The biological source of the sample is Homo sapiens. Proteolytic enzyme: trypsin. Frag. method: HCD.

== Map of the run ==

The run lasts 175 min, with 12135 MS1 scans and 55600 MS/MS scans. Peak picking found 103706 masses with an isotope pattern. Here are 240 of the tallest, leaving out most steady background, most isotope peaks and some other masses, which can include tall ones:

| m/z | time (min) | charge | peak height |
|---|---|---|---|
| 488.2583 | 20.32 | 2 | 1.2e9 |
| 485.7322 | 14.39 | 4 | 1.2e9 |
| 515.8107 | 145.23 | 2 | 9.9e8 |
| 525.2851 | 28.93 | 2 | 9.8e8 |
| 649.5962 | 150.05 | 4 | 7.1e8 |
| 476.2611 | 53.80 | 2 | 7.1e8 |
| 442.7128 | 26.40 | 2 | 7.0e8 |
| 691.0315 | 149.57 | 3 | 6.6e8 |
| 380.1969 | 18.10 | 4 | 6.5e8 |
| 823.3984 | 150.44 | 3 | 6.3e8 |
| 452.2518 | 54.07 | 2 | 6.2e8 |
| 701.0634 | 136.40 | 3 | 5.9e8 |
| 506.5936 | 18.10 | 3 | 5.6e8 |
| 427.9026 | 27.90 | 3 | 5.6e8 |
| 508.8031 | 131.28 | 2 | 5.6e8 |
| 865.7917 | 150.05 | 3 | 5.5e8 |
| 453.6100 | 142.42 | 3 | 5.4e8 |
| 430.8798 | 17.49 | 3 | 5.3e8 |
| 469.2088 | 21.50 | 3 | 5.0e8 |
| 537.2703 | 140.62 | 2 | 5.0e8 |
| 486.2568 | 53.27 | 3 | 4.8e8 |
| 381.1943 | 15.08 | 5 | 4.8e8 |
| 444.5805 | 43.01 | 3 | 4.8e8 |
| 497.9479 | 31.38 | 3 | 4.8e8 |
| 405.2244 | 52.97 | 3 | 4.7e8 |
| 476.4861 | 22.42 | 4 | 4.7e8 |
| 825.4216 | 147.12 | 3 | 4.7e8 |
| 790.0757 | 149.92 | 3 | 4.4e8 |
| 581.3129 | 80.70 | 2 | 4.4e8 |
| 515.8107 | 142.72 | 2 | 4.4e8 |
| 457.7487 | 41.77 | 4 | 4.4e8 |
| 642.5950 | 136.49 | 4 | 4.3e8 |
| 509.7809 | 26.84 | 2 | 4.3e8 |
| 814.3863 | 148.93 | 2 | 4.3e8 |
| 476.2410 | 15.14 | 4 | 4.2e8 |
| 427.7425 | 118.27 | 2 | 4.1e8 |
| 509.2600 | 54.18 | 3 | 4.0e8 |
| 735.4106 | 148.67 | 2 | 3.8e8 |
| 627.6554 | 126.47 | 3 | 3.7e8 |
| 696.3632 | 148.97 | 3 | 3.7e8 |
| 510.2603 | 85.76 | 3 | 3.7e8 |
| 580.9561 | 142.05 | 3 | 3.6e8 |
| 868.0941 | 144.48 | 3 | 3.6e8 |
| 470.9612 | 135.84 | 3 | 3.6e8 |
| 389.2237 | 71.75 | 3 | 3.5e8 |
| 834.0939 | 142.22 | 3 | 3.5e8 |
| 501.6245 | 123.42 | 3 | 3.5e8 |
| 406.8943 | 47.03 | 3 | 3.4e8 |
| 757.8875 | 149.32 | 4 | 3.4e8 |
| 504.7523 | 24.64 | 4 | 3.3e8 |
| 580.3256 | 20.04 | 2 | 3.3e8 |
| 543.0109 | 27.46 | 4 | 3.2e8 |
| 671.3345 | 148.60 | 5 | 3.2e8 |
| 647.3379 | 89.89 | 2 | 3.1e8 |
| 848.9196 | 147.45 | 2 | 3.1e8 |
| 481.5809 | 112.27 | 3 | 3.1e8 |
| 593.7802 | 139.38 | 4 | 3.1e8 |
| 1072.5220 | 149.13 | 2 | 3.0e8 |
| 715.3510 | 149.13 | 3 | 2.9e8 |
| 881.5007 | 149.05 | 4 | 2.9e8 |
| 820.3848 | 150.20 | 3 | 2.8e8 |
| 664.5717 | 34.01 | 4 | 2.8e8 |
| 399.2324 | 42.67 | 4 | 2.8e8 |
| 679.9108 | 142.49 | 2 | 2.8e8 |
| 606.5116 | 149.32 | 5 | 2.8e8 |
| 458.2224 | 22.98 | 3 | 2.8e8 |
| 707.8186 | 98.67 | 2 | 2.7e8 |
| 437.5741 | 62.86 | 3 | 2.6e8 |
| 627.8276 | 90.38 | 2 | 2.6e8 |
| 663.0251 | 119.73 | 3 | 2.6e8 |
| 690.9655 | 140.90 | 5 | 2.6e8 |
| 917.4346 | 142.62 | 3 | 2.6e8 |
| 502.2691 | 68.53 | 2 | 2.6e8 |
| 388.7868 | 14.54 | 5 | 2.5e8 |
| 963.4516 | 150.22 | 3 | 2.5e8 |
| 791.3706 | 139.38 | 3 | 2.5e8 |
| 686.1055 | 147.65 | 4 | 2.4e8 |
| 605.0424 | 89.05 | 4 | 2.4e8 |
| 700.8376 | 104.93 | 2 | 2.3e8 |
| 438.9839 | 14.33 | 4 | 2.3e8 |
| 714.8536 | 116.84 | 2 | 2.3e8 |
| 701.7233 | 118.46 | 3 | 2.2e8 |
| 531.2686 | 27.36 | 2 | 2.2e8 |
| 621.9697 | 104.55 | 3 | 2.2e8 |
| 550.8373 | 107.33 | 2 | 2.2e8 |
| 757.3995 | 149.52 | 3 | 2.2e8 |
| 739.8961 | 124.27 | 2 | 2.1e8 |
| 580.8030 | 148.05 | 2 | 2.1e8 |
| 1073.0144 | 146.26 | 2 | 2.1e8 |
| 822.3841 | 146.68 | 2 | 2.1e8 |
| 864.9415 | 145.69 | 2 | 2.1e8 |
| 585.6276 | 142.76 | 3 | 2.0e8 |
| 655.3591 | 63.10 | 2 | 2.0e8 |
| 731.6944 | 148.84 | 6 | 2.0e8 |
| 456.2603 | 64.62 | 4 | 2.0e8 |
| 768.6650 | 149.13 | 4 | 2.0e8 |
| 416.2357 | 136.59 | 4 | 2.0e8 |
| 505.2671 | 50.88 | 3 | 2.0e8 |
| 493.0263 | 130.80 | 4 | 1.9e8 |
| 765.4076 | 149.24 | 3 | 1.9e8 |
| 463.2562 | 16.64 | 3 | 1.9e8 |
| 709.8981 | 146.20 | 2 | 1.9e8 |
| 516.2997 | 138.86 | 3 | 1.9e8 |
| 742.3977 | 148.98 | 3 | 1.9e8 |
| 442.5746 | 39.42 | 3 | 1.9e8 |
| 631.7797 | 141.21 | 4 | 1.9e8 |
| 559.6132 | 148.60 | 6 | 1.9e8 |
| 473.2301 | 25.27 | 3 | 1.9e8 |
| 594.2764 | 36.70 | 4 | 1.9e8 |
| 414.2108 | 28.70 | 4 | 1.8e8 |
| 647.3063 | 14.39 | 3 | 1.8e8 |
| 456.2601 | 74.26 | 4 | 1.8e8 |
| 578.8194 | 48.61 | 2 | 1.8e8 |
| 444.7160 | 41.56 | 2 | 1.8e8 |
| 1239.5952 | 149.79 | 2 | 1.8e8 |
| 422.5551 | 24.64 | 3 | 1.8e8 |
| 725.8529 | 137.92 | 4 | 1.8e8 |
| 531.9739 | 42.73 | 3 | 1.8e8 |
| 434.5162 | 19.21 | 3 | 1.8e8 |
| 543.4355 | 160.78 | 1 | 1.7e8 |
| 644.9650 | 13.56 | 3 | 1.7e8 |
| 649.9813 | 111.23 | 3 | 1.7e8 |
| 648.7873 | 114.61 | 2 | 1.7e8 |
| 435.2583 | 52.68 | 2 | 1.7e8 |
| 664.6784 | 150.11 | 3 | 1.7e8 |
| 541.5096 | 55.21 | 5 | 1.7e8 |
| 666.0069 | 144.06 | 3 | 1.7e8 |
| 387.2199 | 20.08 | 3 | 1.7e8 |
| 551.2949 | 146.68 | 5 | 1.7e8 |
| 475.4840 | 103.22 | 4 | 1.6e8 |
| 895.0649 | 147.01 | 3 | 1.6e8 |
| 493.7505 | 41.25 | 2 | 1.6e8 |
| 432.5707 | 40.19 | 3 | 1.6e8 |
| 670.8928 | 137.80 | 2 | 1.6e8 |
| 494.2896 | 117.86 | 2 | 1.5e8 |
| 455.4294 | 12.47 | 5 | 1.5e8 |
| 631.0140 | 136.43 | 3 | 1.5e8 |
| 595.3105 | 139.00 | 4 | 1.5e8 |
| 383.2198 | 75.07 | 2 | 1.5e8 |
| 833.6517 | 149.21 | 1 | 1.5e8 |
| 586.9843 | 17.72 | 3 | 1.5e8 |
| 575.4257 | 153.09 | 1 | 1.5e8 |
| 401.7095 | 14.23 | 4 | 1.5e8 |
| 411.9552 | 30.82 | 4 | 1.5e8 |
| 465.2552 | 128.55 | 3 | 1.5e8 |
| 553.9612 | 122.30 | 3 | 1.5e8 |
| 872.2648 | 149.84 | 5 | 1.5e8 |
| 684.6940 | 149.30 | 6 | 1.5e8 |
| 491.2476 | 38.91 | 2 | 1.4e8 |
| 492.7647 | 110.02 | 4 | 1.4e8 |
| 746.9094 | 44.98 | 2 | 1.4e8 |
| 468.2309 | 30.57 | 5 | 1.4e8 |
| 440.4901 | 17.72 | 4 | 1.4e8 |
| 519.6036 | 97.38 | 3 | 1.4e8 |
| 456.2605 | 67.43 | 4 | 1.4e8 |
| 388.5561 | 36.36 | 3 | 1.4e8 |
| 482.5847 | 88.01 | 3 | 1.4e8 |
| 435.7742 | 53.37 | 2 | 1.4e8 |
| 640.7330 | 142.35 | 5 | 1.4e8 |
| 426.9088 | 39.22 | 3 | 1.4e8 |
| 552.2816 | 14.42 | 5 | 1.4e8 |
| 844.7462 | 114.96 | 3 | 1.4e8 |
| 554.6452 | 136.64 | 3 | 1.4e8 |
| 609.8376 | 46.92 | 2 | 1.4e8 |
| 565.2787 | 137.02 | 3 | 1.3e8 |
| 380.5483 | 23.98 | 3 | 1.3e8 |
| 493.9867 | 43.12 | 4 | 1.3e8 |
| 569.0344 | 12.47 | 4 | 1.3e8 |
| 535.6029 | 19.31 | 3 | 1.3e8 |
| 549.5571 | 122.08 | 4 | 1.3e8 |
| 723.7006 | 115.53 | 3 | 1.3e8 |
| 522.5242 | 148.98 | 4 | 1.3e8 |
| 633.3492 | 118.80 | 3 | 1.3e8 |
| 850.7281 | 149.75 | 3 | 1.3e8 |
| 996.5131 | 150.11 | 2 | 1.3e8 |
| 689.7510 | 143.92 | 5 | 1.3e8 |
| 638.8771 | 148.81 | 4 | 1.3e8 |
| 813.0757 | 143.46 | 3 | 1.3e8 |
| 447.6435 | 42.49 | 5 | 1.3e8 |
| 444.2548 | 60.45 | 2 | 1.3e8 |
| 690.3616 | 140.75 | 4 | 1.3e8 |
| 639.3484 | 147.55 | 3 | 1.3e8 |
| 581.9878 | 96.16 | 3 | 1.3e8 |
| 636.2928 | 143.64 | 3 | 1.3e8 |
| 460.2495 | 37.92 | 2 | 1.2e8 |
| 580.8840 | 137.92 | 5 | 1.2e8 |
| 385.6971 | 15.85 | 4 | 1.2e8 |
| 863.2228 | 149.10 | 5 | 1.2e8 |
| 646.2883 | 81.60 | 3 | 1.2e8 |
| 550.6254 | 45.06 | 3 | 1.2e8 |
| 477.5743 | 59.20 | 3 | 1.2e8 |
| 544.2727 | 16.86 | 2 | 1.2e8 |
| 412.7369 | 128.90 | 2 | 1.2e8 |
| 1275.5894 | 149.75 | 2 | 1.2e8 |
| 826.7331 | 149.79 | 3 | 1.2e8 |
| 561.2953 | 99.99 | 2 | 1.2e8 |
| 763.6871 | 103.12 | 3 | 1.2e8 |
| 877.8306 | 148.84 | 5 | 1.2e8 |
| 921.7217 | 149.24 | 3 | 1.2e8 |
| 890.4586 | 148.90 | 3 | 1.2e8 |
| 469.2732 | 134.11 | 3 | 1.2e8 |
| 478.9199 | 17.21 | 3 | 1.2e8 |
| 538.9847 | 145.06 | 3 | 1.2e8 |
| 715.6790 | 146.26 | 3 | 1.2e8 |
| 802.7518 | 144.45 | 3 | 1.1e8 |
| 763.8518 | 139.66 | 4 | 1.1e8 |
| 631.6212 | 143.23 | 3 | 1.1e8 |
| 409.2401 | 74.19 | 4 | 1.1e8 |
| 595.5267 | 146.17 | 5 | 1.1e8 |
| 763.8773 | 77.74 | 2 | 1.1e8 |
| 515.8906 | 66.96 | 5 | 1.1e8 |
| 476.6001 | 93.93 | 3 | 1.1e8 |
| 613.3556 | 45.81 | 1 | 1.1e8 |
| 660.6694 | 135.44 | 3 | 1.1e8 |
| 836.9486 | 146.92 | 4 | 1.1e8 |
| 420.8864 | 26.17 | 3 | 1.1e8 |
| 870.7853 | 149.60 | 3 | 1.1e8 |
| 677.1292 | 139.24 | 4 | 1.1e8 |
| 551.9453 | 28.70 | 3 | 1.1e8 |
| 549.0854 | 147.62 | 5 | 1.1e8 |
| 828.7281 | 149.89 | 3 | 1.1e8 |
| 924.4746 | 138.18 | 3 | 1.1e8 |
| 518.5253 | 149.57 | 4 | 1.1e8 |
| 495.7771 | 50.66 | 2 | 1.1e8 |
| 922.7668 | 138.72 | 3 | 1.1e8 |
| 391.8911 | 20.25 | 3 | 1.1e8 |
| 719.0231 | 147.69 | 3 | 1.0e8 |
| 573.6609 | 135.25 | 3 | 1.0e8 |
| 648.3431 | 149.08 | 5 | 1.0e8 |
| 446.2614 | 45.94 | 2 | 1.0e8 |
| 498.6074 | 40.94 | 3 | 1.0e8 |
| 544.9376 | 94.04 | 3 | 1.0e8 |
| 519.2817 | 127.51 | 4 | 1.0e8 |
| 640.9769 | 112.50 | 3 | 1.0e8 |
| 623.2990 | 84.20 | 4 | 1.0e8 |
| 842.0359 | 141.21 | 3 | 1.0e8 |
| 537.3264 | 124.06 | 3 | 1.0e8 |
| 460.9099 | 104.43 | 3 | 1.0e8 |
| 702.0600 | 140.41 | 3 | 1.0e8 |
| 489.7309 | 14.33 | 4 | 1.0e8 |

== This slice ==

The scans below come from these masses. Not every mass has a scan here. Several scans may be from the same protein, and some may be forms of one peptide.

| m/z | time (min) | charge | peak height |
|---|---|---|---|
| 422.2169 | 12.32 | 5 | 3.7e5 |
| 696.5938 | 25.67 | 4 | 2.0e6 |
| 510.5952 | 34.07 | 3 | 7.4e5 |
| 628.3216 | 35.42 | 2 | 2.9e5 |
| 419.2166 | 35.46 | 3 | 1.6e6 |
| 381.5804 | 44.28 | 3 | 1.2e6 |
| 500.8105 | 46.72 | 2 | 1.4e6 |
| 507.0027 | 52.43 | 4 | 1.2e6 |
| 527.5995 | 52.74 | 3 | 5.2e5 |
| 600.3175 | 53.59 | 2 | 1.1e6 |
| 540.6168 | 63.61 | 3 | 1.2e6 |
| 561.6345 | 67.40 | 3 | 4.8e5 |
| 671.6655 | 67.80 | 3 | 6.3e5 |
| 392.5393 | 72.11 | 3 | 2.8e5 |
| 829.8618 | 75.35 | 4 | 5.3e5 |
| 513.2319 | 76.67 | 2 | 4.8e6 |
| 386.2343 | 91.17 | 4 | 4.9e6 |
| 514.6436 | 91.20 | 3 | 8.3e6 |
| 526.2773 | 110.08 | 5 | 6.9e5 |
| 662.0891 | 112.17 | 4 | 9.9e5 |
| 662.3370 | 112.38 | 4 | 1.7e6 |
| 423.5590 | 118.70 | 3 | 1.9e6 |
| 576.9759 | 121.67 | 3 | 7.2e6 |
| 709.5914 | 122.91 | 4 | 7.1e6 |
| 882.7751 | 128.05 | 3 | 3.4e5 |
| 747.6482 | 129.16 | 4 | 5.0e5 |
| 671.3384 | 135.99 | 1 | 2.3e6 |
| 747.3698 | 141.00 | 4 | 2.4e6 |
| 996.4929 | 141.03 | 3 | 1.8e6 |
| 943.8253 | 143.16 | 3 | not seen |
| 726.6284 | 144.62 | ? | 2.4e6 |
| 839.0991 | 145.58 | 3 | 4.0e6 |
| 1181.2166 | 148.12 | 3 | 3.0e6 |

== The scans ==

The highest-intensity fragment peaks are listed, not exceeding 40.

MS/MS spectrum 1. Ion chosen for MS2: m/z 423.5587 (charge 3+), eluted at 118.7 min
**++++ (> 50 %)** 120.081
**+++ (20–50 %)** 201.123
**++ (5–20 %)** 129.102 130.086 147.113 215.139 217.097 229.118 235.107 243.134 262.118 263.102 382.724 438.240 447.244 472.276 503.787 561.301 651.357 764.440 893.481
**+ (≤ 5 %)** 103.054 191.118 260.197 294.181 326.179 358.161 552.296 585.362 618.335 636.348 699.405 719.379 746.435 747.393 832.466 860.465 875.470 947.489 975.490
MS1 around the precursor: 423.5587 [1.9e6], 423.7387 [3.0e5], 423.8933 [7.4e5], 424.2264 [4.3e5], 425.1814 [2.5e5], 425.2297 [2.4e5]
Top hit: FDIEIGRGSFK - 85%; alternatively FDIELGRGSFK - 15%
The sequence fits with Ile and with Leu.
Fragment ions under the best match: 120.081 (imm. F) | 129.102 (y1-H2O) | 130.086 (y1-NH3) | 147.113 (y1) | 201.123 (int DI-CO) | 215.139 (int IE-CO) | 229.118 (int DI) | 235.107 (a2) | 243.134 (int IE) | 263.102 (b2) | 294.181 (y2) | 326.179 (y6 2+) | 358.161 (int DIE) | 382.724 (y7 2+) | 447.244 (y8 2+) | 503.787 (y9 2+) | 552.296 (y10-H2O 2+) | 561.301 (y10 2+) | 651.357 (y6) | 746.435 (y7-H2O) | 764.440 (y7) | 875.470 (y8-H2O) | 893.481 (y8) | 947.489 (a9) | 975.490 (b9)

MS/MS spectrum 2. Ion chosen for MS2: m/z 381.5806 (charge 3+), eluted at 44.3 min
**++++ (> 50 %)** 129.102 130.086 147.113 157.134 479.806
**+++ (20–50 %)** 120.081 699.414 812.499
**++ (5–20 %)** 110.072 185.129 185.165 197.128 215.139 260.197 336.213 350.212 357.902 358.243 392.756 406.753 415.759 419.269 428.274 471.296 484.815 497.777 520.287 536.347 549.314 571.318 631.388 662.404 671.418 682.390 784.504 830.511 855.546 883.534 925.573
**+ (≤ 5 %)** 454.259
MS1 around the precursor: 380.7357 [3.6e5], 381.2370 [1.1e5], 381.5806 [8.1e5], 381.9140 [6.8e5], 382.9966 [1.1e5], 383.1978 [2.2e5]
Top hit: AIKDRVSLIK - 99%
Fragment ions: 129.102 (y1-H2O) | 130.086 (y1-NH3) | 147.113 (y1) | 157.134 (a2) | 185.129 (b2) | 260.197 (y2) | 357.902 (y9 3+) | 358.243 (y6 2+) | 406.753 (y7-H2O 2+) | 415.759 (y7 2+) | 471.296 (y8-NH3 2+) | 479.806 (y8 2+) | 536.347 (y9 2+) | 812.499 (y7-H2O) | 830.511 (y7) | 855.546 (a8) | 883.534 (b8)

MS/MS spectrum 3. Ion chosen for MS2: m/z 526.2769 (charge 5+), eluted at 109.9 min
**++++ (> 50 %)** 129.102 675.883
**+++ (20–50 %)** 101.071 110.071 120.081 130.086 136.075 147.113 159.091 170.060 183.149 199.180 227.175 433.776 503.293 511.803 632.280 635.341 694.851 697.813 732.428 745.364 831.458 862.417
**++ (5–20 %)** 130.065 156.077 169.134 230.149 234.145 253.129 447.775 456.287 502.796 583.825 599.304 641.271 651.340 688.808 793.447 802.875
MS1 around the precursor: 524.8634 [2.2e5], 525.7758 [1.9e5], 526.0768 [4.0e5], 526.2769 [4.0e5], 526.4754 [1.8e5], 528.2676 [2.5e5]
Top hit: KTPKSPVGVQPILNEHTFC(cam)AGMSK isolated at M+1 - 90%
Fragment ions: 101.071 (imm. Q) | 110.071 (imm. H) | 120.081 (imm. F) | 129.102 (y1-H2O) | 130.086 (y1-NH3) | 147.113 (y1) | 230.149 (b2) | 234.145 (y2) | 447.775 (b9 2+) | 502.796 (b10-H2O 2+) | 503.293 (b10-NH3 2+) | 511.803 (b10 2+) | 641.271 (y11 2+) | 688.808 (y12-H2O 2+) | 697.813 (y12 2+) | 802.875 (y14 2+)

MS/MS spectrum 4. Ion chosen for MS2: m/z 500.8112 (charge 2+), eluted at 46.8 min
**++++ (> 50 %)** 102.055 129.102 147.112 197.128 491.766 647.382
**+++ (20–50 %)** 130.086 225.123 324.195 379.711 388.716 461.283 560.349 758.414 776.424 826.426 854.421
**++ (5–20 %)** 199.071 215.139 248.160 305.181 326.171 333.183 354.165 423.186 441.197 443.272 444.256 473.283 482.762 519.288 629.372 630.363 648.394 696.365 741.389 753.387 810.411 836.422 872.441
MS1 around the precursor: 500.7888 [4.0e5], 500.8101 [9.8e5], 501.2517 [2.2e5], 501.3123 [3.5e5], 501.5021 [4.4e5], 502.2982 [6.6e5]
Top hit: VRLVLSGEK - 90%
Fragment ions: 102.055 (imm. E) | 129.102 (y1-H2O) | 130.086 (y1-NH3) | 147.112 (y1) | 333.183 (y3)

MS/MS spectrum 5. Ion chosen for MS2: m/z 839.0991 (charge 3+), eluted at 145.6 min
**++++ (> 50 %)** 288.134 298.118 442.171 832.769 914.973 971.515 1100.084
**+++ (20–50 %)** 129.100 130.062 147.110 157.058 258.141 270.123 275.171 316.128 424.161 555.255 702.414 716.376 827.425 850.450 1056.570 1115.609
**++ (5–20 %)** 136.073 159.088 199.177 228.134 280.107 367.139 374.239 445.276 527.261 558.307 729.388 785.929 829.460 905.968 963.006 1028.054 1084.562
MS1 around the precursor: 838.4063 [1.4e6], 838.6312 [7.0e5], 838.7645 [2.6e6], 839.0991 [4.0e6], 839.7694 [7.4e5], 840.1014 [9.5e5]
Top hit: EWSGLLEELARN(deam)GQIDKEAVQK isolated at M+1 - 90%
Fragment ions: 228.134 (int VQ) | 275.171 (y2) | 288.134 (a2) | 298.118 (b2-H2O) | 316.128 (b2) | 374.239 (y3) | 442.171 (b4-H2O) | 445.276 (y4) | 555.255 (b5-H2O) | 558.307 (y10 2+) | 702.414 (y6) | 729.388 (y13 2+) | 785.929 (y14 2+) | 832.769 (parent-H2O 3+) | 850.450 (y15 2+) | 905.968 (y16-H2O 2+) | 914.973 (y16 2+) | 963.006 (y17-NH3 2+) | 971.515 (y17 2+) | 1028.054 (y18 2+) | 1056.570 (y19 2+) | 1100.084 (y20 2+) | 1115.609 (y10)

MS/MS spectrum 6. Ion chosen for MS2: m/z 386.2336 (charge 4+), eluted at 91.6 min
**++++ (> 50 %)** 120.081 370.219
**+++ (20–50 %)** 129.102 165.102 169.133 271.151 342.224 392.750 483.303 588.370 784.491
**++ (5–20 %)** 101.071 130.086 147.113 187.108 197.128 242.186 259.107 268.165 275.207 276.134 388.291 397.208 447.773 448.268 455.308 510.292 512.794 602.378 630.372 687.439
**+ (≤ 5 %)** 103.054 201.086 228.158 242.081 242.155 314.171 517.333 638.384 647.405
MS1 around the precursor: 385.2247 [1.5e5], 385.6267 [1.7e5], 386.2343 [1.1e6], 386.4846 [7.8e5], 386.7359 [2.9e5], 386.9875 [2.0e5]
Top hit: RNVIFQPVAELKK - 99%
Fragment ions: 101.071 (imm. Q) | 120.081 (imm. F) | 129.102 (y1-H2O) | 130.086 (y1-NH3) | 147.113 (y1) | 169.133 (int PV-CO) | 197.128 (int PV) | 201.086 (int AE) | 242.155 (b4 2+) | 242.186 (int LK) | 268.165 (int PVA) | 271.151 (b2) | 275.207 (y2) | 276.134 (int FQ) | 314.171 (int AEL) | 342.224 (a3) | 370.219 (b3) | 388.291 (y3) | 392.750 (y7 2+) | 397.208 (int PVAE) | 447.773 (y8-H2O 2+) | 448.268 (y8-NH3 2+) | 455.308 (a4) | 483.303 (b4) | 510.292 (int PVAEL) | 517.333 (y4) | 588.370 (y5) | 602.378 (a5) | 630.372 (b5) | 638.384 (int PVAELK) | 687.439 (y6) | 784.491 (y7)

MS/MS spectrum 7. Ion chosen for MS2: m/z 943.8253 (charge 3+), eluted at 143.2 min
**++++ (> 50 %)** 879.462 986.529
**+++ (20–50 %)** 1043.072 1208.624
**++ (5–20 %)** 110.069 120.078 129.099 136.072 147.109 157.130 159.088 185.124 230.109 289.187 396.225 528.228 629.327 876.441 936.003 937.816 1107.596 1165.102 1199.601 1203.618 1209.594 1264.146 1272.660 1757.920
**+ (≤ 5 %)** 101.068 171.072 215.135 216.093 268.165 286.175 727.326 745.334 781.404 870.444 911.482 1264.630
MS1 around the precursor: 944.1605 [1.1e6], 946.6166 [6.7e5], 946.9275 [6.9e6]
Top hit: LATQSN(deam)EITIPVTFESRAQLGGPEAAK - 90%
Fragment ions: 268.165 (b3-H2O) | 286.175 (b3) | 289.187 (y3) | 396.225 (b4-H2O) | 629.327 (y7) | 727.326 (b7-H2O) | 745.334 (b7) | 781.404 (y15 2+) | 879.462 (y17 2+) | 936.003 (y18 2+) | 937.816 (parent-H2O 3+) | 986.529 (y19 2+) | 1043.072 (y20 2+) | 1107.596 (y21 2+) | 1165.102 (y22 2+) | 1208.624 (y23 2+) | 1264.146 (y24-NH3 2+) | 1272.660 (y24 2+) | 1757.920 (y17)

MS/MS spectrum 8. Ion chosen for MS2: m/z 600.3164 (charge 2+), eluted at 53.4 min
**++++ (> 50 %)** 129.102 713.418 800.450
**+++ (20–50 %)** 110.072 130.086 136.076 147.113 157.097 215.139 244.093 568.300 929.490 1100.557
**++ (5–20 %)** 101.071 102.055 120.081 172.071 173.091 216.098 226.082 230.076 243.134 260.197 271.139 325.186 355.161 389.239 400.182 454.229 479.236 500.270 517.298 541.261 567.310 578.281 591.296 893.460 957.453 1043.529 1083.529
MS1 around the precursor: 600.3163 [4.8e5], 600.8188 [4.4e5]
Top hit: VGNESPVQELK - 99%
Fragment ions: 101.071 (imm. Q) | 102.055 (imm. E) | 129.102 (a2) | 130.086 (y1-NH3) | 147.113 (y1) | 157.097 (b2) | 172.071 (int GN) | 215.139 (int EL-CO) | 216.098 (int NE-CO) | 226.082 (int NE-H2O) | 243.134 (int EL) | 244.093 (int NE) | 260.197 (y2) | 271.139 (b3) | 325.186 (int PVQ) | 389.239 (y3) | 400.182 (b4) | 454.229 (int PVQE) | 500.270 (y4-NH3) | 517.298 (y4) | 567.310 (int PVQEL) | 713.418 (y6) | 800.450 (y7) | 929.490 (y8) | 1043.529 (y9) | 1083.529 (y10-NH3) | 1100.557 (y10)

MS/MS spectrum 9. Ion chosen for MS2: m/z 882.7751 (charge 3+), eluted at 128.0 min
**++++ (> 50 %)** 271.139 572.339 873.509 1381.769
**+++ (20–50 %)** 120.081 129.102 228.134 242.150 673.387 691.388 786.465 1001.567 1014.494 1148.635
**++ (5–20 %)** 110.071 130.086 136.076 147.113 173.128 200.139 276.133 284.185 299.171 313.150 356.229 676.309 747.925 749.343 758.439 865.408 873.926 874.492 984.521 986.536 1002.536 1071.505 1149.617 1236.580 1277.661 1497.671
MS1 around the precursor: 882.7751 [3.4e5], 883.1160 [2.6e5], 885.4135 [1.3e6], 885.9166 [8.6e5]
Top hit: IN(deam)AERSRGEGPEAEFQSLTPSQIK isolated at M+1 - 90%
Fragment ions: 120.081 (imm. F) | 129.102 (y1-H2O) | 130.086 (y1-NH3) | 147.113 (y1) | 242.150 (int QI) | 276.133 (int FQ) | 313.150 (int PSQ) | 572.339 (y5) | 673.387 (y6) | 676.309 (b13-NH3 2+) | 749.343 (b14 2+) | 786.465 (y7) | 873.509 (y8) | 984.521 (y9-NH3) | 1001.567 (y9) | 1014.494 (b9) | 1071.505 (b10) | 1148.635 (y10) | 1277.661 (y11) | 1497.671 (b14)

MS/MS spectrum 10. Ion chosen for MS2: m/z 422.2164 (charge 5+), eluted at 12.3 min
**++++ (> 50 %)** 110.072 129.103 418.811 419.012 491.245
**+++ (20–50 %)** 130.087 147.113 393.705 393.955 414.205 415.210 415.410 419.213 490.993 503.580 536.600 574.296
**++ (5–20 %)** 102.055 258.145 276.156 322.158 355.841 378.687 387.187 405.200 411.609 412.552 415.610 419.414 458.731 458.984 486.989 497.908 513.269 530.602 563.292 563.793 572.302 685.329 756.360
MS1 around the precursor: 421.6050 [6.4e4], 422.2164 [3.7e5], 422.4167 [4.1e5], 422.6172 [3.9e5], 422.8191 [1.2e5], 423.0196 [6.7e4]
Top hit: KEELVARSETHAAGHSQEK - 99%
Fragment ions: 102.055 (imm. E) | 110.072 (imm. H) | 129.103 (y1-H2O) | 130.087 (y1-NH3) | 147.113 (y1) | 258.145 (b2) | 276.156 (y2) | 322.158 (y9 3+) | 355.841 (y10 3+) | 378.687 (y7 2+) | 387.187 (b3) | 405.200 (y8-H2O 2+) | 414.205 (y8 2+) | 418.811 (parent-NH3 5+) | 419.012 (parent-NH3 5+ 13C) | 419.213 (parent-NH3 5+ 13C2) | 419.414 (parent-NH3 5+ 13C3) | 491.245 (y4) | 503.580 (y14 3+) | 513.269 (b9-NH3 2+) | 536.600 (y15 3+) | 563.292 (b10-H2O 2+) | 563.793 (b10-NH3 2+) | 572.302 (b10 2+) | 574.296 (y16 3+) | 685.329 (y6) | 756.360 (y7)

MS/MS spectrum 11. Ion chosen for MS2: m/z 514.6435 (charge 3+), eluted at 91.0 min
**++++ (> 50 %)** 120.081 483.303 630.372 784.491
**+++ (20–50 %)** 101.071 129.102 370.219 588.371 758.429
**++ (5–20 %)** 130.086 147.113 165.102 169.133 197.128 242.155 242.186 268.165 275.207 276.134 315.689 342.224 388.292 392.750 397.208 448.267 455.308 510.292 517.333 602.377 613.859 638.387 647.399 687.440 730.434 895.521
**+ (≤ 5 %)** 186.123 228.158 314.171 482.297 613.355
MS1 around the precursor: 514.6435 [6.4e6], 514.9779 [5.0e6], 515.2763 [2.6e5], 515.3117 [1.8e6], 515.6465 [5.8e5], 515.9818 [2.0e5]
Same neutral mass as scan 6, in a different charge state. Shared peaks include scan 6's y1, y2, y3, y4, y5, y6, y7 and y7 2+.
Top hit: RNVIFQPVAELKK - 99%
Fragment ions: 101.071 (imm. Q) | 120.081 (imm. F) | 129.102 (y1-H2O) | 130.086 (y1-NH3) | 147.113 (y1) | 169.133 (int PV-CO) | 197.128 (int PV) | 242.155 (b4 2+) | 242.186 (int LK) | 268.165 (int PVA) | 275.207 (y2) | 276.134 (int FQ) | 314.171 (int AEL) | 315.689 (b5 2+) | 342.224 (a3) | 370.219 (b3) | 388.292 (y3) | 392.750 (y7 2+) | 397.208 (int PVAE) | 448.267 (y8-NH3 2+) | 455.308 (a4) | 483.303 (b4) | 510.292 (int PVAEL) | 517.333 (y4) | 588.371 (y5) | 602.377 (a5) | 630.372 (b5) | 638.387 (int PVAELK) | 687.440 (y6) | 730.434 (a6) | 758.429 (b6) | 784.491 (y7) | 895.521 (y8-NH3)

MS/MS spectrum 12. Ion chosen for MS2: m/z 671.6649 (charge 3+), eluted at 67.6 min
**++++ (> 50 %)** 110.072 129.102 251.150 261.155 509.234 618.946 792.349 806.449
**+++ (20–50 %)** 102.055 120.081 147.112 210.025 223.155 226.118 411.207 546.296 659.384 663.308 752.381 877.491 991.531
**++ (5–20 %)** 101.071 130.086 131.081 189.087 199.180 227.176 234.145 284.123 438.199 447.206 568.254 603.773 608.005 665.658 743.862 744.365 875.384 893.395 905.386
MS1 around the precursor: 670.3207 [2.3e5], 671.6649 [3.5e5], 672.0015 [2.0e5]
Top hit: HLEEPGETQNAFLNERK isolated at M+1 - 99%
Fragment ions: 101.071 (imm. Q) | 102.055 (imm. E) | 110.072 (imm. H) | 120.081 (imm. F) | 129.102 (y1-H2O) | 130.086 (y1-NH3) | 147.112 (y1) | 223.155 (a2) | 251.150 (b2) | 284.123 (int EPG) | 438.199 (b8-H2O 2+) | 447.206 (b8 2+) | 509.234 (b4) | 546.296 (y4) | 568.254 (b10 2+) | 603.773 (b11 2+) | 659.384 (y5) | 663.308 (b6) | 665.658 (parent-NH3 3+) | 743.862 (y13-NH3 2+) | 744.365 (y13-NH3 2+ 13C) | 752.381 (y13 2+) | 792.349 (b7) | 806.449 (y6) | 875.384 (b8-H2O) | 877.491 (y7) | 893.395 (b8) | 991.531 (y8)

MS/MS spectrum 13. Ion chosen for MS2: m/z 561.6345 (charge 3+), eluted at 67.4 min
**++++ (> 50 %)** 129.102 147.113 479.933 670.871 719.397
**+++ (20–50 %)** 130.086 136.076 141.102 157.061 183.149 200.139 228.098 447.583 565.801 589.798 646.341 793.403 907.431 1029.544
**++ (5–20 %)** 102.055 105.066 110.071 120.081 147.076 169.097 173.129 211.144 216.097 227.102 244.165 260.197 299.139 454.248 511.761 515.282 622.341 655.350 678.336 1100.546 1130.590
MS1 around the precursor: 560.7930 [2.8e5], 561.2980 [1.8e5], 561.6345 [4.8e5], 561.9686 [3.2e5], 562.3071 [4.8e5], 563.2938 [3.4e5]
Top hit: SSAPPITPEC(cam)RQVLK - 99%
Fragment ions: 102.055 (imm. E) | 129.102 (y1-H2O) | 130.086 (y1-NH3) | 141.102 (int AP-CO) | 147.076 (a2) | 147.113 (y1) | 157.061 (b2-H2O) | 169.097 (int AP) | 183.149 (int PI-CO) | 211.144 (int PI) | 227.102 (int PE) | 228.098 (b3-H2O) | 244.165 (y4 2+) | 260.197 (y2) | 479.933 (y12 3+) | 515.282 (y8 2+) | 565.801 (y9 2+) | 622.341 (y10 2+) | 670.871 (y11 2+) | 719.397 (y12 2+) | 1029.544 (y8) | 1130.590 (y9)

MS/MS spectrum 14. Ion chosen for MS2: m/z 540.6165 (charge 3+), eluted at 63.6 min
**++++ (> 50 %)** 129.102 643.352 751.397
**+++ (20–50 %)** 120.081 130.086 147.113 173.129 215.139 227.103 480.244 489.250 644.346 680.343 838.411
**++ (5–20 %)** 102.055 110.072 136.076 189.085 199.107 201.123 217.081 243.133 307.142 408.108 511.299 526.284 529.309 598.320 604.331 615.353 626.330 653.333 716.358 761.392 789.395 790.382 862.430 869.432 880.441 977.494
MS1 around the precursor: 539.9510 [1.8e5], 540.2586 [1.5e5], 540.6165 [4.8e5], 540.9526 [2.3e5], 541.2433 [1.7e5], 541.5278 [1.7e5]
Top hit: IRTGTNPEFNETLK - 90%
Fragment ions: 102.055 (imm. E) | 120.081 (imm. F) | 129.102 (y1-H2O) | 130.086 (y1-NH3) | 147.113 (y1) | 199.107 (int PE-CO) | 215.139 (int TL) | 227.103 (int PE) | 480.244 (y8-H2O 2+) | 489.250 (y8 2+) | 511.299 (b5-H2O) | 529.309 (b5) | 604.331 (y5) | 615.353 (a6) | 626.330 (b6-NH3) | 643.352 (b6) | 751.397 (y6) | 862.430 (y7-H2O) | 880.441 (y7) | 977.494 (y8)

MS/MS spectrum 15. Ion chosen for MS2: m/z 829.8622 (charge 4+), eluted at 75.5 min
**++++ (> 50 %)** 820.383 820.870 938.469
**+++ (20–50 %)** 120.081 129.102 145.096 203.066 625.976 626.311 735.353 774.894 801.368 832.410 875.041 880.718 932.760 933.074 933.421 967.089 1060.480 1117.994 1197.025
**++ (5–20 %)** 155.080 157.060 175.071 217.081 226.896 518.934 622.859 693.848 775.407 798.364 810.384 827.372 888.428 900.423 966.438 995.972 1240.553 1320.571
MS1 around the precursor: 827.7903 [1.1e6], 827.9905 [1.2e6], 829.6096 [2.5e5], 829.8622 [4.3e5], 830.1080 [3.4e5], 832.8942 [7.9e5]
Top hit: SDTDTGVC(cam)SGTDEDPDDKNAPFRQRPFC(cam)K isolated at M+1 - 90%
Fragment ions: 120.081 (imm. F) | 129.102 (y1-H2O) | 175.071 (a2) | 203.066 (b2) | 625.976 (y15 3+) | 626.311 (y15 3+ 13C) | 798.364 (y20 3+) | 827.372 (y21 3+) | 832.410 (y13 2+) | 880.718 (y22 3+) | 932.760 (y24 3+) | 938.469 (y15 2+) | 966.438 (y25 3+) | 995.972 (y16 2+) | 1060.480 (y17 2+) | 1117.994 (y18 2+) | 1197.025 (y20 2+) | 1240.553 (y21 2+) | 1320.571 (y22 2+)

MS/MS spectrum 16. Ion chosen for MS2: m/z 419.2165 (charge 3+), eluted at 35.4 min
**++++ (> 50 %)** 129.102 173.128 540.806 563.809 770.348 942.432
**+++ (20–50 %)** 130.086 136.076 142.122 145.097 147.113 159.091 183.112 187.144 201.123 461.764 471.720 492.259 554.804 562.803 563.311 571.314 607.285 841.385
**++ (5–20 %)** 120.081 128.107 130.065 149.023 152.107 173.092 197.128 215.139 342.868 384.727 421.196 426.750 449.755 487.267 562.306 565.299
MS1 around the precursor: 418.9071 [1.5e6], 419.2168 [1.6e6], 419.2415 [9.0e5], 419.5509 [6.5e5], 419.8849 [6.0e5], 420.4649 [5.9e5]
Top hit: LTVTAYDC(cam)GKK - 99%
Fragment ions: 129.102 (y1-H2O) | 130.086 (y1-NH3) | 136.076 (imm. Y) | 147.113 (y1) | 187.144 (a2) | 197.128 (b2-H2O) | 215.139 (b2) | 421.196 (y7 2+) | 471.720 (y8 2+) | 492.259 (y4) | 607.285 (y5) | 770.348 (y6) | 841.385 (y7) | 942.432 (y8)

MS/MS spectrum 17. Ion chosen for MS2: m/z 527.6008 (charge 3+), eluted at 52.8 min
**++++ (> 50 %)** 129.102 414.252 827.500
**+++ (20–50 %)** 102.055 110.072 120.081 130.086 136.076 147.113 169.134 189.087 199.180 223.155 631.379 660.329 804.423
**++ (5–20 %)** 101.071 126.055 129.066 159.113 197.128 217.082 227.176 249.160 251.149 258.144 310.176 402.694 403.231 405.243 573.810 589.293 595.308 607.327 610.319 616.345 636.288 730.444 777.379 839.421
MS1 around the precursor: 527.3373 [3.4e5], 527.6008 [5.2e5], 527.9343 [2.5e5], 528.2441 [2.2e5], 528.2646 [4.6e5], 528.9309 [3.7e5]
Top hit: M(ox)GRFQVSVAADGAQK - 90%
Fragment ions: 101.071 (imm. Q) | 120.081 (imm. F) | 129.102 (y1-H2O) | 130.086 (y1-NH3) | 147.113 (y1) | 258.144 (y2-NH3) | 402.694 (b7-H2O 2+) | 403.231 (y4) | 589.293 (y6) | 636.288 (b5) | 660.329 (y7)

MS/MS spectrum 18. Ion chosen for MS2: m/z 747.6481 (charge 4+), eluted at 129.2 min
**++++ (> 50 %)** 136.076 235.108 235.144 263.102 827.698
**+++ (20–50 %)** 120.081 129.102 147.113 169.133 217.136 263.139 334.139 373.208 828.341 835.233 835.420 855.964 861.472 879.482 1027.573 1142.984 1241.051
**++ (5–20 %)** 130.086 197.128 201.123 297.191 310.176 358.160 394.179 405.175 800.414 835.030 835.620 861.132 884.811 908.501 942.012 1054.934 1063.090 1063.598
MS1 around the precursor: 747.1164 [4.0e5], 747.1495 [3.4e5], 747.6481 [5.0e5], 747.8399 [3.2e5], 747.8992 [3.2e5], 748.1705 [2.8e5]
Top hit: DFAAVEEVAPAKPPRHLTPEPDIVASTK isolated at M+2 - 90%
Fragment ions: 120.081 (imm. F) | 129.102 (y1-H2O) | 130.086 (y1-NH3) | 147.113 (y1) | 235.108 (a2) | 263.102 (b2) | 297.191 (int PAK) | 334.139 (b3) | 358.160 (int VEE) | 405.175 (b4) | 861.132 (y24 3+) | 861.472 (y24 3+ 13C) | 879.482 (y16 2+) | 884.811 (y25 3+) | 908.501 (y26 3+) | 1027.573 (y19 2+) | 1063.090 (y20 2+) | 1063.598 (y20 2+ 13C)

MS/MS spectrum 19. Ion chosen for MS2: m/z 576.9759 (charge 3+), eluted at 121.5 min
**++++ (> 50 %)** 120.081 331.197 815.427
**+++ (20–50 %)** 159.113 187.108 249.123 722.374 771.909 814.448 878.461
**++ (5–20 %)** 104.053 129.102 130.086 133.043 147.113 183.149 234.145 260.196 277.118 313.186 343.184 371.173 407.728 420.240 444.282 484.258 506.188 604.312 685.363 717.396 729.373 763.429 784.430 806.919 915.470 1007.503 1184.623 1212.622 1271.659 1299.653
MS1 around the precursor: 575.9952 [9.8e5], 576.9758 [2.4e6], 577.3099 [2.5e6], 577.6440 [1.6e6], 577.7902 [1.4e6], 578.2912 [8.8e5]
Top hit: VSVNERVMPIC(cam)LPSK - 99%
Fragment ions: 104.053 (imm. M) | 129.102 (y1-H2O) | 130.086 (y1-NH3) | 133.043 (imm. C(cam)) | 147.113 (y1) | 159.113 (a2) | 187.108 (b2) | 234.145 (y2) | 313.186 (y3-H2O) | 331.197 (y3) | 343.184 (b6 2+) | 371.173 (int PIC(cam)) | 407.728 (y7 2+) | 444.282 (y4) | 484.258 (int PIC(cam)L) | 604.312 (y5) | 685.363 (b6) | 717.396 (y6) | 722.374 (y12 2+) | 771.909 (y13 2+) | 784.430 (b7) | 806.919 (y14-NH3 2+) | 814.448 (y7) | 815.427 (y14 2+) | 915.470 (b8)

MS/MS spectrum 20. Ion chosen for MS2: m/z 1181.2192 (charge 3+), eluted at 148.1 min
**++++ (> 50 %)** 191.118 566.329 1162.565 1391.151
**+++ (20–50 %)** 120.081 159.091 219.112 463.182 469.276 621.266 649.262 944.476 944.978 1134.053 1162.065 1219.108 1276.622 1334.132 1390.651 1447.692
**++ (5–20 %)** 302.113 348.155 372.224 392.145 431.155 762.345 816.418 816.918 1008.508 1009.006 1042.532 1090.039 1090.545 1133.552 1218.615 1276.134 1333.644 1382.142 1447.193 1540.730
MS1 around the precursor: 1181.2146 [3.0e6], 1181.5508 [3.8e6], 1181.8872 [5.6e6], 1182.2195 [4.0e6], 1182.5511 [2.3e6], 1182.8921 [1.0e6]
Top hit: AFEDWLNDDLGSYQGAQGNRYVGFGNTPPPQK - 99%
Fragment ions: 120.081 (imm. F) | 159.091 (imm. W) | 191.118 (a2) | 219.112 (b2) | 302.113 (int DW) | 348.155 (b3) | 372.224 (y3) | 392.145 (int FED) | 431.155 (int EDW) | 463.182 (b4) | 469.276 (y4) | 566.329 (y5) | 621.266 (a5) | 649.262 (b5) | 762.345 (b6) | 816.418 (y15 2+) | 816.918 (y15 2+ 13C) | 944.476 (y18 2+) | 944.978 (y18 2+ 13C) | 1008.508 (y19 2+) | 1009.006 (y19 2+ 13C) | 1042.532 (y10) | 1090.039 (y20 2+) | 1090.545 (y20 2+ 13C) | 1133.552 (y21 2+) | 1134.053 (y21 2+ 13C) | 1162.065 (y22 2+) | 1162.565 (y22 2+ 13C) | 1218.615 (y23 2+) | 1219.108 (y23 2+ 13C) | 1333.644 (y25 2+) | 1382.142 (y26-NH3 2+) | 1390.651 (y26 2+) | 1391.151 (y26 2+ 13C) | 1447.193 (y27 2+) | 1447.692 (y27 2+ 13C)

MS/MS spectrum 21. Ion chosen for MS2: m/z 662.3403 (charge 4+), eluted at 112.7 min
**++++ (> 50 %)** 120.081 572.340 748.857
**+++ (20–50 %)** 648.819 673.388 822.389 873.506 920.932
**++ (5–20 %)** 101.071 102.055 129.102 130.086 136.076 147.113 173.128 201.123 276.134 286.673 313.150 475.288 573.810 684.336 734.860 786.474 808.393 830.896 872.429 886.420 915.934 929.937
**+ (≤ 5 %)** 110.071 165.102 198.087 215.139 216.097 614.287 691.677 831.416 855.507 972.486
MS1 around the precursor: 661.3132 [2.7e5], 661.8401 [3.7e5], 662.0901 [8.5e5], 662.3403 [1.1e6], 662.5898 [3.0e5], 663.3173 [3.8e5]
Top hit: INAERSRGEGPEAEFQSLTPSQIK isolated at M+2 - 90%
Fragment ions: 101.071 (imm. Q) | 102.055 (imm. E) | 120.081 (imm. F) | 129.102 (y1-H2O) | 130.086 (y1-NH3) | 147.113 (y1) | 173.128 (int SL-CO) | 198.087 (int QS-H2O) | 201.123 (int SL) | 215.139 (int LT) | 216.097 (int QS) | 276.134 (int FQ) | 286.673 (y5 2+) | 313.150 (int PSQ) | 475.288 (y4) | 572.340 (y5) | 648.819 (b12 2+) | 673.388 (y6) | 684.336 (b13 2+) | 691.677 (b19 3+) | 748.857 (b14 2+) | 786.474 (y7) | 822.389 (b15 2+) | 872.429 (y16-NH3 2+) | 873.506 (y8) | 886.420 (b16 2+) | 920.932 (b17-H2O 2+) | 929.937 (b17 2+)

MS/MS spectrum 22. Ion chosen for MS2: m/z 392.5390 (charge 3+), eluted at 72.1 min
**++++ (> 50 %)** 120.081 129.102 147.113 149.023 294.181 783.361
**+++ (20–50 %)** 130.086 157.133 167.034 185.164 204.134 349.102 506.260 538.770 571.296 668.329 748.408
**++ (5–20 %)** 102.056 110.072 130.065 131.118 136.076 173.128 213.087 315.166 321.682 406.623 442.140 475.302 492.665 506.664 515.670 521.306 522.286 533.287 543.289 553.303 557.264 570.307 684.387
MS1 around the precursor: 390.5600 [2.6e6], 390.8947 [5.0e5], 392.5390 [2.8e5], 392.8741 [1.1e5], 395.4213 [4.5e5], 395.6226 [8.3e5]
Top hit: VDDRALPDFK - 99%
Fragment ions: 120.081 (imm. F) | 129.102 (y1-H2O) | 130.086 (y1-NH3) | 147.113 (y1) | 294.181 (y2) | 506.260 (y4) | 538.770 (y9 2+) | 557.264 (b5)

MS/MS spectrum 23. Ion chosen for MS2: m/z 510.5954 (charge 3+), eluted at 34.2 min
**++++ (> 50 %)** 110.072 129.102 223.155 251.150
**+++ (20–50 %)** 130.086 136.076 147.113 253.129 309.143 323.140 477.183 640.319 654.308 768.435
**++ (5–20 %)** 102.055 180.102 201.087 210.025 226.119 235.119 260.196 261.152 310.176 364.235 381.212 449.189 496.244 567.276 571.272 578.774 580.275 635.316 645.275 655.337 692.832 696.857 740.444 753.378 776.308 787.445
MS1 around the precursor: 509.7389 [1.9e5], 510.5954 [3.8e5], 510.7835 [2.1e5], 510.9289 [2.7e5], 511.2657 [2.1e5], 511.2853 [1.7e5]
Top hit: HLAEEYGERAINK - 99%
Fragment ions: 102.055 (imm. E) | 110.072 (imm. H) | 129.102 (y1-H2O) | 130.086 (y1-NH3) | 136.076 (imm. Y) | 147.113 (y1) | 201.087 (int AE) | 223.155 (a2) | 226.119 (b4 2+) | 251.150 (b2) | 578.774 (b10 2+) | 580.275 (b5) | 635.316 (b11 2+) | 640.319 (y11 2+) | 696.857 (y12 2+) | 787.445 (y7)

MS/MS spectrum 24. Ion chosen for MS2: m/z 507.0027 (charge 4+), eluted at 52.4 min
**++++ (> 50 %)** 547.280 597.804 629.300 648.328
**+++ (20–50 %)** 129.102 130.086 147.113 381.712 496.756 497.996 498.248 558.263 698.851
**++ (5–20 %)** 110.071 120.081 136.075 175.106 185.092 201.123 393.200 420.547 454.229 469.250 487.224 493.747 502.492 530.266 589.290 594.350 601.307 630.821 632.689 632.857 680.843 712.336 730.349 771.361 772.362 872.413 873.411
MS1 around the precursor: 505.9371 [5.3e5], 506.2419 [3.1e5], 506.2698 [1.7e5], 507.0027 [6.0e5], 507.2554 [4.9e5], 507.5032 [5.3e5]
Top hit: DSRGAAATTTTTEHRFFR - 99%
Fragment ions: 110.071 (imm. H) | 120.081 (imm. F) | 381.712 (y5 2+) | 469.250 (y3) | 487.224 (b5) | 496.756 (y7 2+) | 530.266 (a6) | 547.280 (y8 2+) | 558.263 (b6) | 589.290 (y9-NH3 2+) | 597.804 (y9 2+) | 601.307 (a7) | 629.300 (b7) | 648.328 (y10 2+) | 698.851 (y11 2+) | 712.336 (b8-H2O) | 730.349 (b8)

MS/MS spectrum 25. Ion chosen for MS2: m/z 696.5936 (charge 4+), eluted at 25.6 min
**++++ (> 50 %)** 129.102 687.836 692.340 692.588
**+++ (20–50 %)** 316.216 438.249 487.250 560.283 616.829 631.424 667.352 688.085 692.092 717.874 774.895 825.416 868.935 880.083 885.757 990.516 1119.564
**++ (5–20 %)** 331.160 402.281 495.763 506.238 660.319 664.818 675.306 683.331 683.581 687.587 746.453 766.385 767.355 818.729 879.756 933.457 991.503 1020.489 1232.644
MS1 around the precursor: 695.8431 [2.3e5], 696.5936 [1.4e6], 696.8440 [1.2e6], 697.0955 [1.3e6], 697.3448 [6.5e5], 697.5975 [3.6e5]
Top hit: unidentified

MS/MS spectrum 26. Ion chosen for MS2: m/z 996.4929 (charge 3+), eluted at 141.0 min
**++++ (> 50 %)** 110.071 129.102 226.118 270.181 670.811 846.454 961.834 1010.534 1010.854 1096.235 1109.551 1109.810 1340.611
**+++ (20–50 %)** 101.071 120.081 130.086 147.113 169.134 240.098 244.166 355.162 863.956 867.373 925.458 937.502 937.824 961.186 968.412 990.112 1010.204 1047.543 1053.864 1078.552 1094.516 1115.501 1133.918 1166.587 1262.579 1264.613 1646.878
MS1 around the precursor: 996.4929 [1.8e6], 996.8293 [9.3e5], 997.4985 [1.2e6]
Top hit: GLVLGIYSKEKEDDVPQFTSAGENFDK isolated at M+1 - 60%; alternatively other - 40%
Fragment ions: 101.071 (imm. Q) | 120.081 (imm. F) | 129.102 (y1-H2O) | 130.086 (y1-NH3) | 147.113 (y1) | 270.181 (b3) | 355.162 (y6 2+) | 670.811 (y12 2+) | 863.956 (b16-NH3 2+) | 1115.501 (y10) | 1340.611 (y12) | 1646.878 (b15)

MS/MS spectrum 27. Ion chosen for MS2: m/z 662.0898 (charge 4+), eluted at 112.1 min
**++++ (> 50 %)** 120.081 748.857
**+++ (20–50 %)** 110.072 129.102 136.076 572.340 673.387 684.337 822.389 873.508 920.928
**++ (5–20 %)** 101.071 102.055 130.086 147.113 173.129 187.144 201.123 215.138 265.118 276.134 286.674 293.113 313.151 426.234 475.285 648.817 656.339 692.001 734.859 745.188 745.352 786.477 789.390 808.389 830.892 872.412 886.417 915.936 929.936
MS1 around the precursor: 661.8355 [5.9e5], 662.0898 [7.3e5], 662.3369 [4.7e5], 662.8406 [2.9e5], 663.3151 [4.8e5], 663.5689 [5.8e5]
Top hit: INAERSRGEGPEAEFQSLTPSQIK isolated at M+1 - 90%
Fragment ions: 101.071 (imm. Q) | 102.055 (imm. E) | 120.081 (imm. F) | 129.102 (y1-H2O) | 130.086 (y1-NH3) | 147.113 (y1) | 173.129 (int SL-CO) | 187.144 (int LT-CO) | 201.123 (int SL) | 215.138 (int LT) | 276.134 (int FQ) | 286.674 (y5 2+) | 313.151 (int PSQ) | 426.234 (int PSQI) | 475.285 (y4) | 572.340 (y5) | 648.817 (b12 2+) | 673.387 (y6) | 684.337 (b13 2+) | 748.857 (b14 2+) | 786.477 (y7) | 822.389 (b15 2+) | 873.508 (y8) | 886.417 (b16 2+) | 920.928 (b17-H2O 2+) | 929.936 (b17 2+)

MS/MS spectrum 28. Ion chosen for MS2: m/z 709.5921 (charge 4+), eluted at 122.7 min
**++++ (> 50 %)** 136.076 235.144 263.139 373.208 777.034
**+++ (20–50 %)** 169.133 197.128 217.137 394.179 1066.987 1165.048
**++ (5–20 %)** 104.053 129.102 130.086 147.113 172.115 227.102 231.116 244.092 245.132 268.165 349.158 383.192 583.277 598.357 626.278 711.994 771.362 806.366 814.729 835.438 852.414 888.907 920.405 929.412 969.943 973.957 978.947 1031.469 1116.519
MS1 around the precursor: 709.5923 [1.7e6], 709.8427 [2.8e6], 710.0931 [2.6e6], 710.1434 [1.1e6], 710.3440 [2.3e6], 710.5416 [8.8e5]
Top hit: YVMLPVADQDQC(cam)IRHYEGSTVPEK - 90%
Fragment ions: 104.053 (imm. M) | 129.102 (y1-H2O) | 130.086 (y1-NH3) | 136.076 (imm. Y) | 147.113 (y1) | 169.133 (int PV-CO) | 197.128 (int PV) | 217.137 (int ML-CO) | 227.102 (int PE) | 231.116 (int VM) | 235.144 (a2) | 244.092 (int DQ) | 245.132 (int ML) | 263.139 (b2) | 268.165 (int PVA) | 373.208 (y3) | 383.192 (int PVAD) | 394.179 (b3) | 626.278 (int PVADQD) | 777.034 (y20 3+) | 814.729 (y21 3+) | 852.414 (y14 2+) | 973.957 (y16 2+) | 1031.469 (y17 2+) | 1066.987 (y18 2+) | 1116.519 (y19 2+) | 1165.048 (y20 2+)

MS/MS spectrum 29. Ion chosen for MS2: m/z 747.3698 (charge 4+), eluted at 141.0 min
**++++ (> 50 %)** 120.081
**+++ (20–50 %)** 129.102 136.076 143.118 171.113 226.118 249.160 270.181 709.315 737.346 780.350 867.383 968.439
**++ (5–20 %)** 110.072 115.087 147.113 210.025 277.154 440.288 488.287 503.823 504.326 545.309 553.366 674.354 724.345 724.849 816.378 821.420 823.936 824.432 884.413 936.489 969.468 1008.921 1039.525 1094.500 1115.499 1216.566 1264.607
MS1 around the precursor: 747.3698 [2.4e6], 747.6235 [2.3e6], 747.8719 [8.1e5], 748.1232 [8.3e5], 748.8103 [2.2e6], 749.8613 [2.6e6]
Top hit: GLVLGIYSKEKEDDVPQFTSAGENFDK - 90%
Fragment ions: 120.081 (imm. F) | 129.102 (y1-H2O) | 136.076 (imm. Y) | 143.118 (a2) | 147.113 (y1) | 171.113 (b2) | 226.118 (int PQ) | 249.160 (int IY-CO) | 270.181 (b3) | 277.154 (int IY) | 440.288 (b5) | 553.366 (b6) | 709.315 (y6) | 780.350 (y7) | 823.936 (b15 2+) | 824.432 (b15 2+ 13C) | 867.383 (y8) | 936.489 (b17 2+) | 968.439 (y9) | 1115.499 (y10)

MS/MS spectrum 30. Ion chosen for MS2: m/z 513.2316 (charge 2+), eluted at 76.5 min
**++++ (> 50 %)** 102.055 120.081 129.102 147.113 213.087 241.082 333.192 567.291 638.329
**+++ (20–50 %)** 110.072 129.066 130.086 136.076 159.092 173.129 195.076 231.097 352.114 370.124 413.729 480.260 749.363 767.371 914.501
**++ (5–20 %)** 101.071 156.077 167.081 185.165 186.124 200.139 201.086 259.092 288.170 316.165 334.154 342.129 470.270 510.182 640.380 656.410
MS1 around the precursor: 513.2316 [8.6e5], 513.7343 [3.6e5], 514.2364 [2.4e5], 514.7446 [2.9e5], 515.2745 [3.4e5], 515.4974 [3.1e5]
Top hit: EEEASFWK - 99%
Fragment ions: 102.055 (a1) | 120.081 (imm. F) | 129.102 (y1-H2O) | 130.086 (y1-NH3) | 147.113 (y1) | 159.092 (imm. W) | 201.086 (int EA) | 231.097 (a2) | 241.082 (b2-H2O) | 259.092 (b2) | 316.165 (y2-NH3) | 333.192 (y2) | 334.154 (int FW) | 370.124 (b3-H2O) | 480.260 (y3) | 567.291 (y4) | 638.329 (y5) | 749.363 (y6-H2O) | 767.371 (y6)

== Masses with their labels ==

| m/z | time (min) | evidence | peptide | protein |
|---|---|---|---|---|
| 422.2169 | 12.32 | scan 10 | KEELVARSETHAAGHSQEK | CHGB |
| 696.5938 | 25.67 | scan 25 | unlabelled | - |
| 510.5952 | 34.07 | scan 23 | HLAEEYGERAINK | WDR44 |
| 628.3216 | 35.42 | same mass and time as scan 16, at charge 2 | LTVTAYDC(cam)GKK | CLSTN1 |
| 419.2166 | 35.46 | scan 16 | LTVTAYDC(cam)GKK | CLSTN1 |
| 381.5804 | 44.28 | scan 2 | AIKDRVSLIK | WNK1 |
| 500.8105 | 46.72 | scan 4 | VRLVLSGEK | GCLC |
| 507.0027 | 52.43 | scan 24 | DSRGAAATTTTTEHRFFR | WNK1 |
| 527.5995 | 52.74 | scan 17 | M(ox)GRFQVSVAADGAQK | WNK1 |
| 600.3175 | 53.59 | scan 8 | VGNESPVQELK | WDR44 |
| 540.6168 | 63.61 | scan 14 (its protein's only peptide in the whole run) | IRTGTNPEFNETLK | SYTL5 (rests on one peptide) |
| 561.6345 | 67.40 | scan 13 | SSAPPITPEC(cam)RQVLK | CHGB |
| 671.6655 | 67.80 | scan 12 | HLEEPGETQNAFLNERK isolated at M+1 | CHGB |
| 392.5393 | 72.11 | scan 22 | VDDRALPDFK | HDHD2 |
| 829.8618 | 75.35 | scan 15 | SDTDTGVC(cam)SGTDEDPDDKNAPFRQRPFC(cam)K isolated at M+1 | WDR44 |
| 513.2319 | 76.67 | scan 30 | EEEASFWK | C1orf198 |
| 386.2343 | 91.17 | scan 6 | RNVIFQPVAELKK | PFKP |
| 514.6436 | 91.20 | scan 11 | RNVIFQPVAELKK | PFKP |
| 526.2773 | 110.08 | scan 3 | KTPKSPVGVQPILNEHTFC(cam)AGMSK isolated at M+1 | HP |
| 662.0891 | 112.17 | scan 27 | INAERSRGEGPEAEFQSLTPSQIK isolated at M+1 | C1orf198 |
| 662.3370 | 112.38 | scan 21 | INAERSRGEGPEAEFQSLTPSQIK isolated at M+2 | C1orf198 |
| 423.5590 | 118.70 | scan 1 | FDIEIGRGSFK | WNK1 (or a close relative) |
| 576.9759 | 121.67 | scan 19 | VSVNERVMPIC(cam)LPSK | HP |
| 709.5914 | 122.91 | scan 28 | YVMLPVADQDQC(cam)IRHYEGSTVPEK | HP |
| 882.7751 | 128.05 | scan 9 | IN(deam)AERSRGEGPEAEFQSLTPSQIK isolated at M+1 | C1orf198 |
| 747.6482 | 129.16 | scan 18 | DFAAVEEVAPAKPPRHLTPEPDIVASTK isolated at M+2 | WDR44 |
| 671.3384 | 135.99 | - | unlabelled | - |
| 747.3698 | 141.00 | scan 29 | GLVLGIYSKEKEDDVPQFTSAGENFDK | LAP3 |
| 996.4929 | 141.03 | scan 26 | GLVLGIYSKEKEDDVPQFTSAGENFDK isolated at M+1 (uncertain) | LAP3, if the peptide is right |
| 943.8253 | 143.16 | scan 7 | LATQSN(deam)EITIPVTFESRAQLGGPEAAK | HSPB1 |
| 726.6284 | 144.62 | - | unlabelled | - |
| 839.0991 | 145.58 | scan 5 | EWSGLLEELARN(deam)GQIDKEAVQK isolated at M+1 | PFKP |
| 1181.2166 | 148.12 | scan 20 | AFEDWLNDDLGSYQGAQGNRYVGFGNTPPPQK | ARFGAP1 |

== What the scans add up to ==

- Scans 1, 2, 17 and 24: 4 peptides of Serine/threonine-protein kinase WNK1 (WNK1, Q9H4A3). These scans cover residues 64-81, 223-233, 557-566 and 1857-1871 of its 2382 residues. 1 of the peptides could also come from a close relative.
- Scans 3, 19 and 28: 3 peptides of Haptoglobin (HP, P00738). These scans cover residues 256-270 and 298-345 of its 406 residues.
- Scans 5, 6 and 11: 2 peptides of ATP-dependent 6-phosphofructokinase, platelet type (PFKP, Q01813). These scans cover residues 140-161 and 725-737 of its 784 residues.
- Scans 8, 15, 18 and 23: 4 peptides of WD repeat-containing protein 44 (WDR44, Q5JSH3). These scans cover residues 46-56, 202-229, 441-453 and 574-602 of its 913 residues.
- Scans 9, 21, 27 and 30: 2 peptides of Uncharacterized protein C1orf198 (C1orf198, Q9H425). These scans cover residues 185-216 of its 327 residues.
- Scans 10, 12 and 13: 3 peptides of Secretogranin-1 (CHGB, P05060). These scans cover residues 48-62, 187-203 and 210-228 of its 677 residues.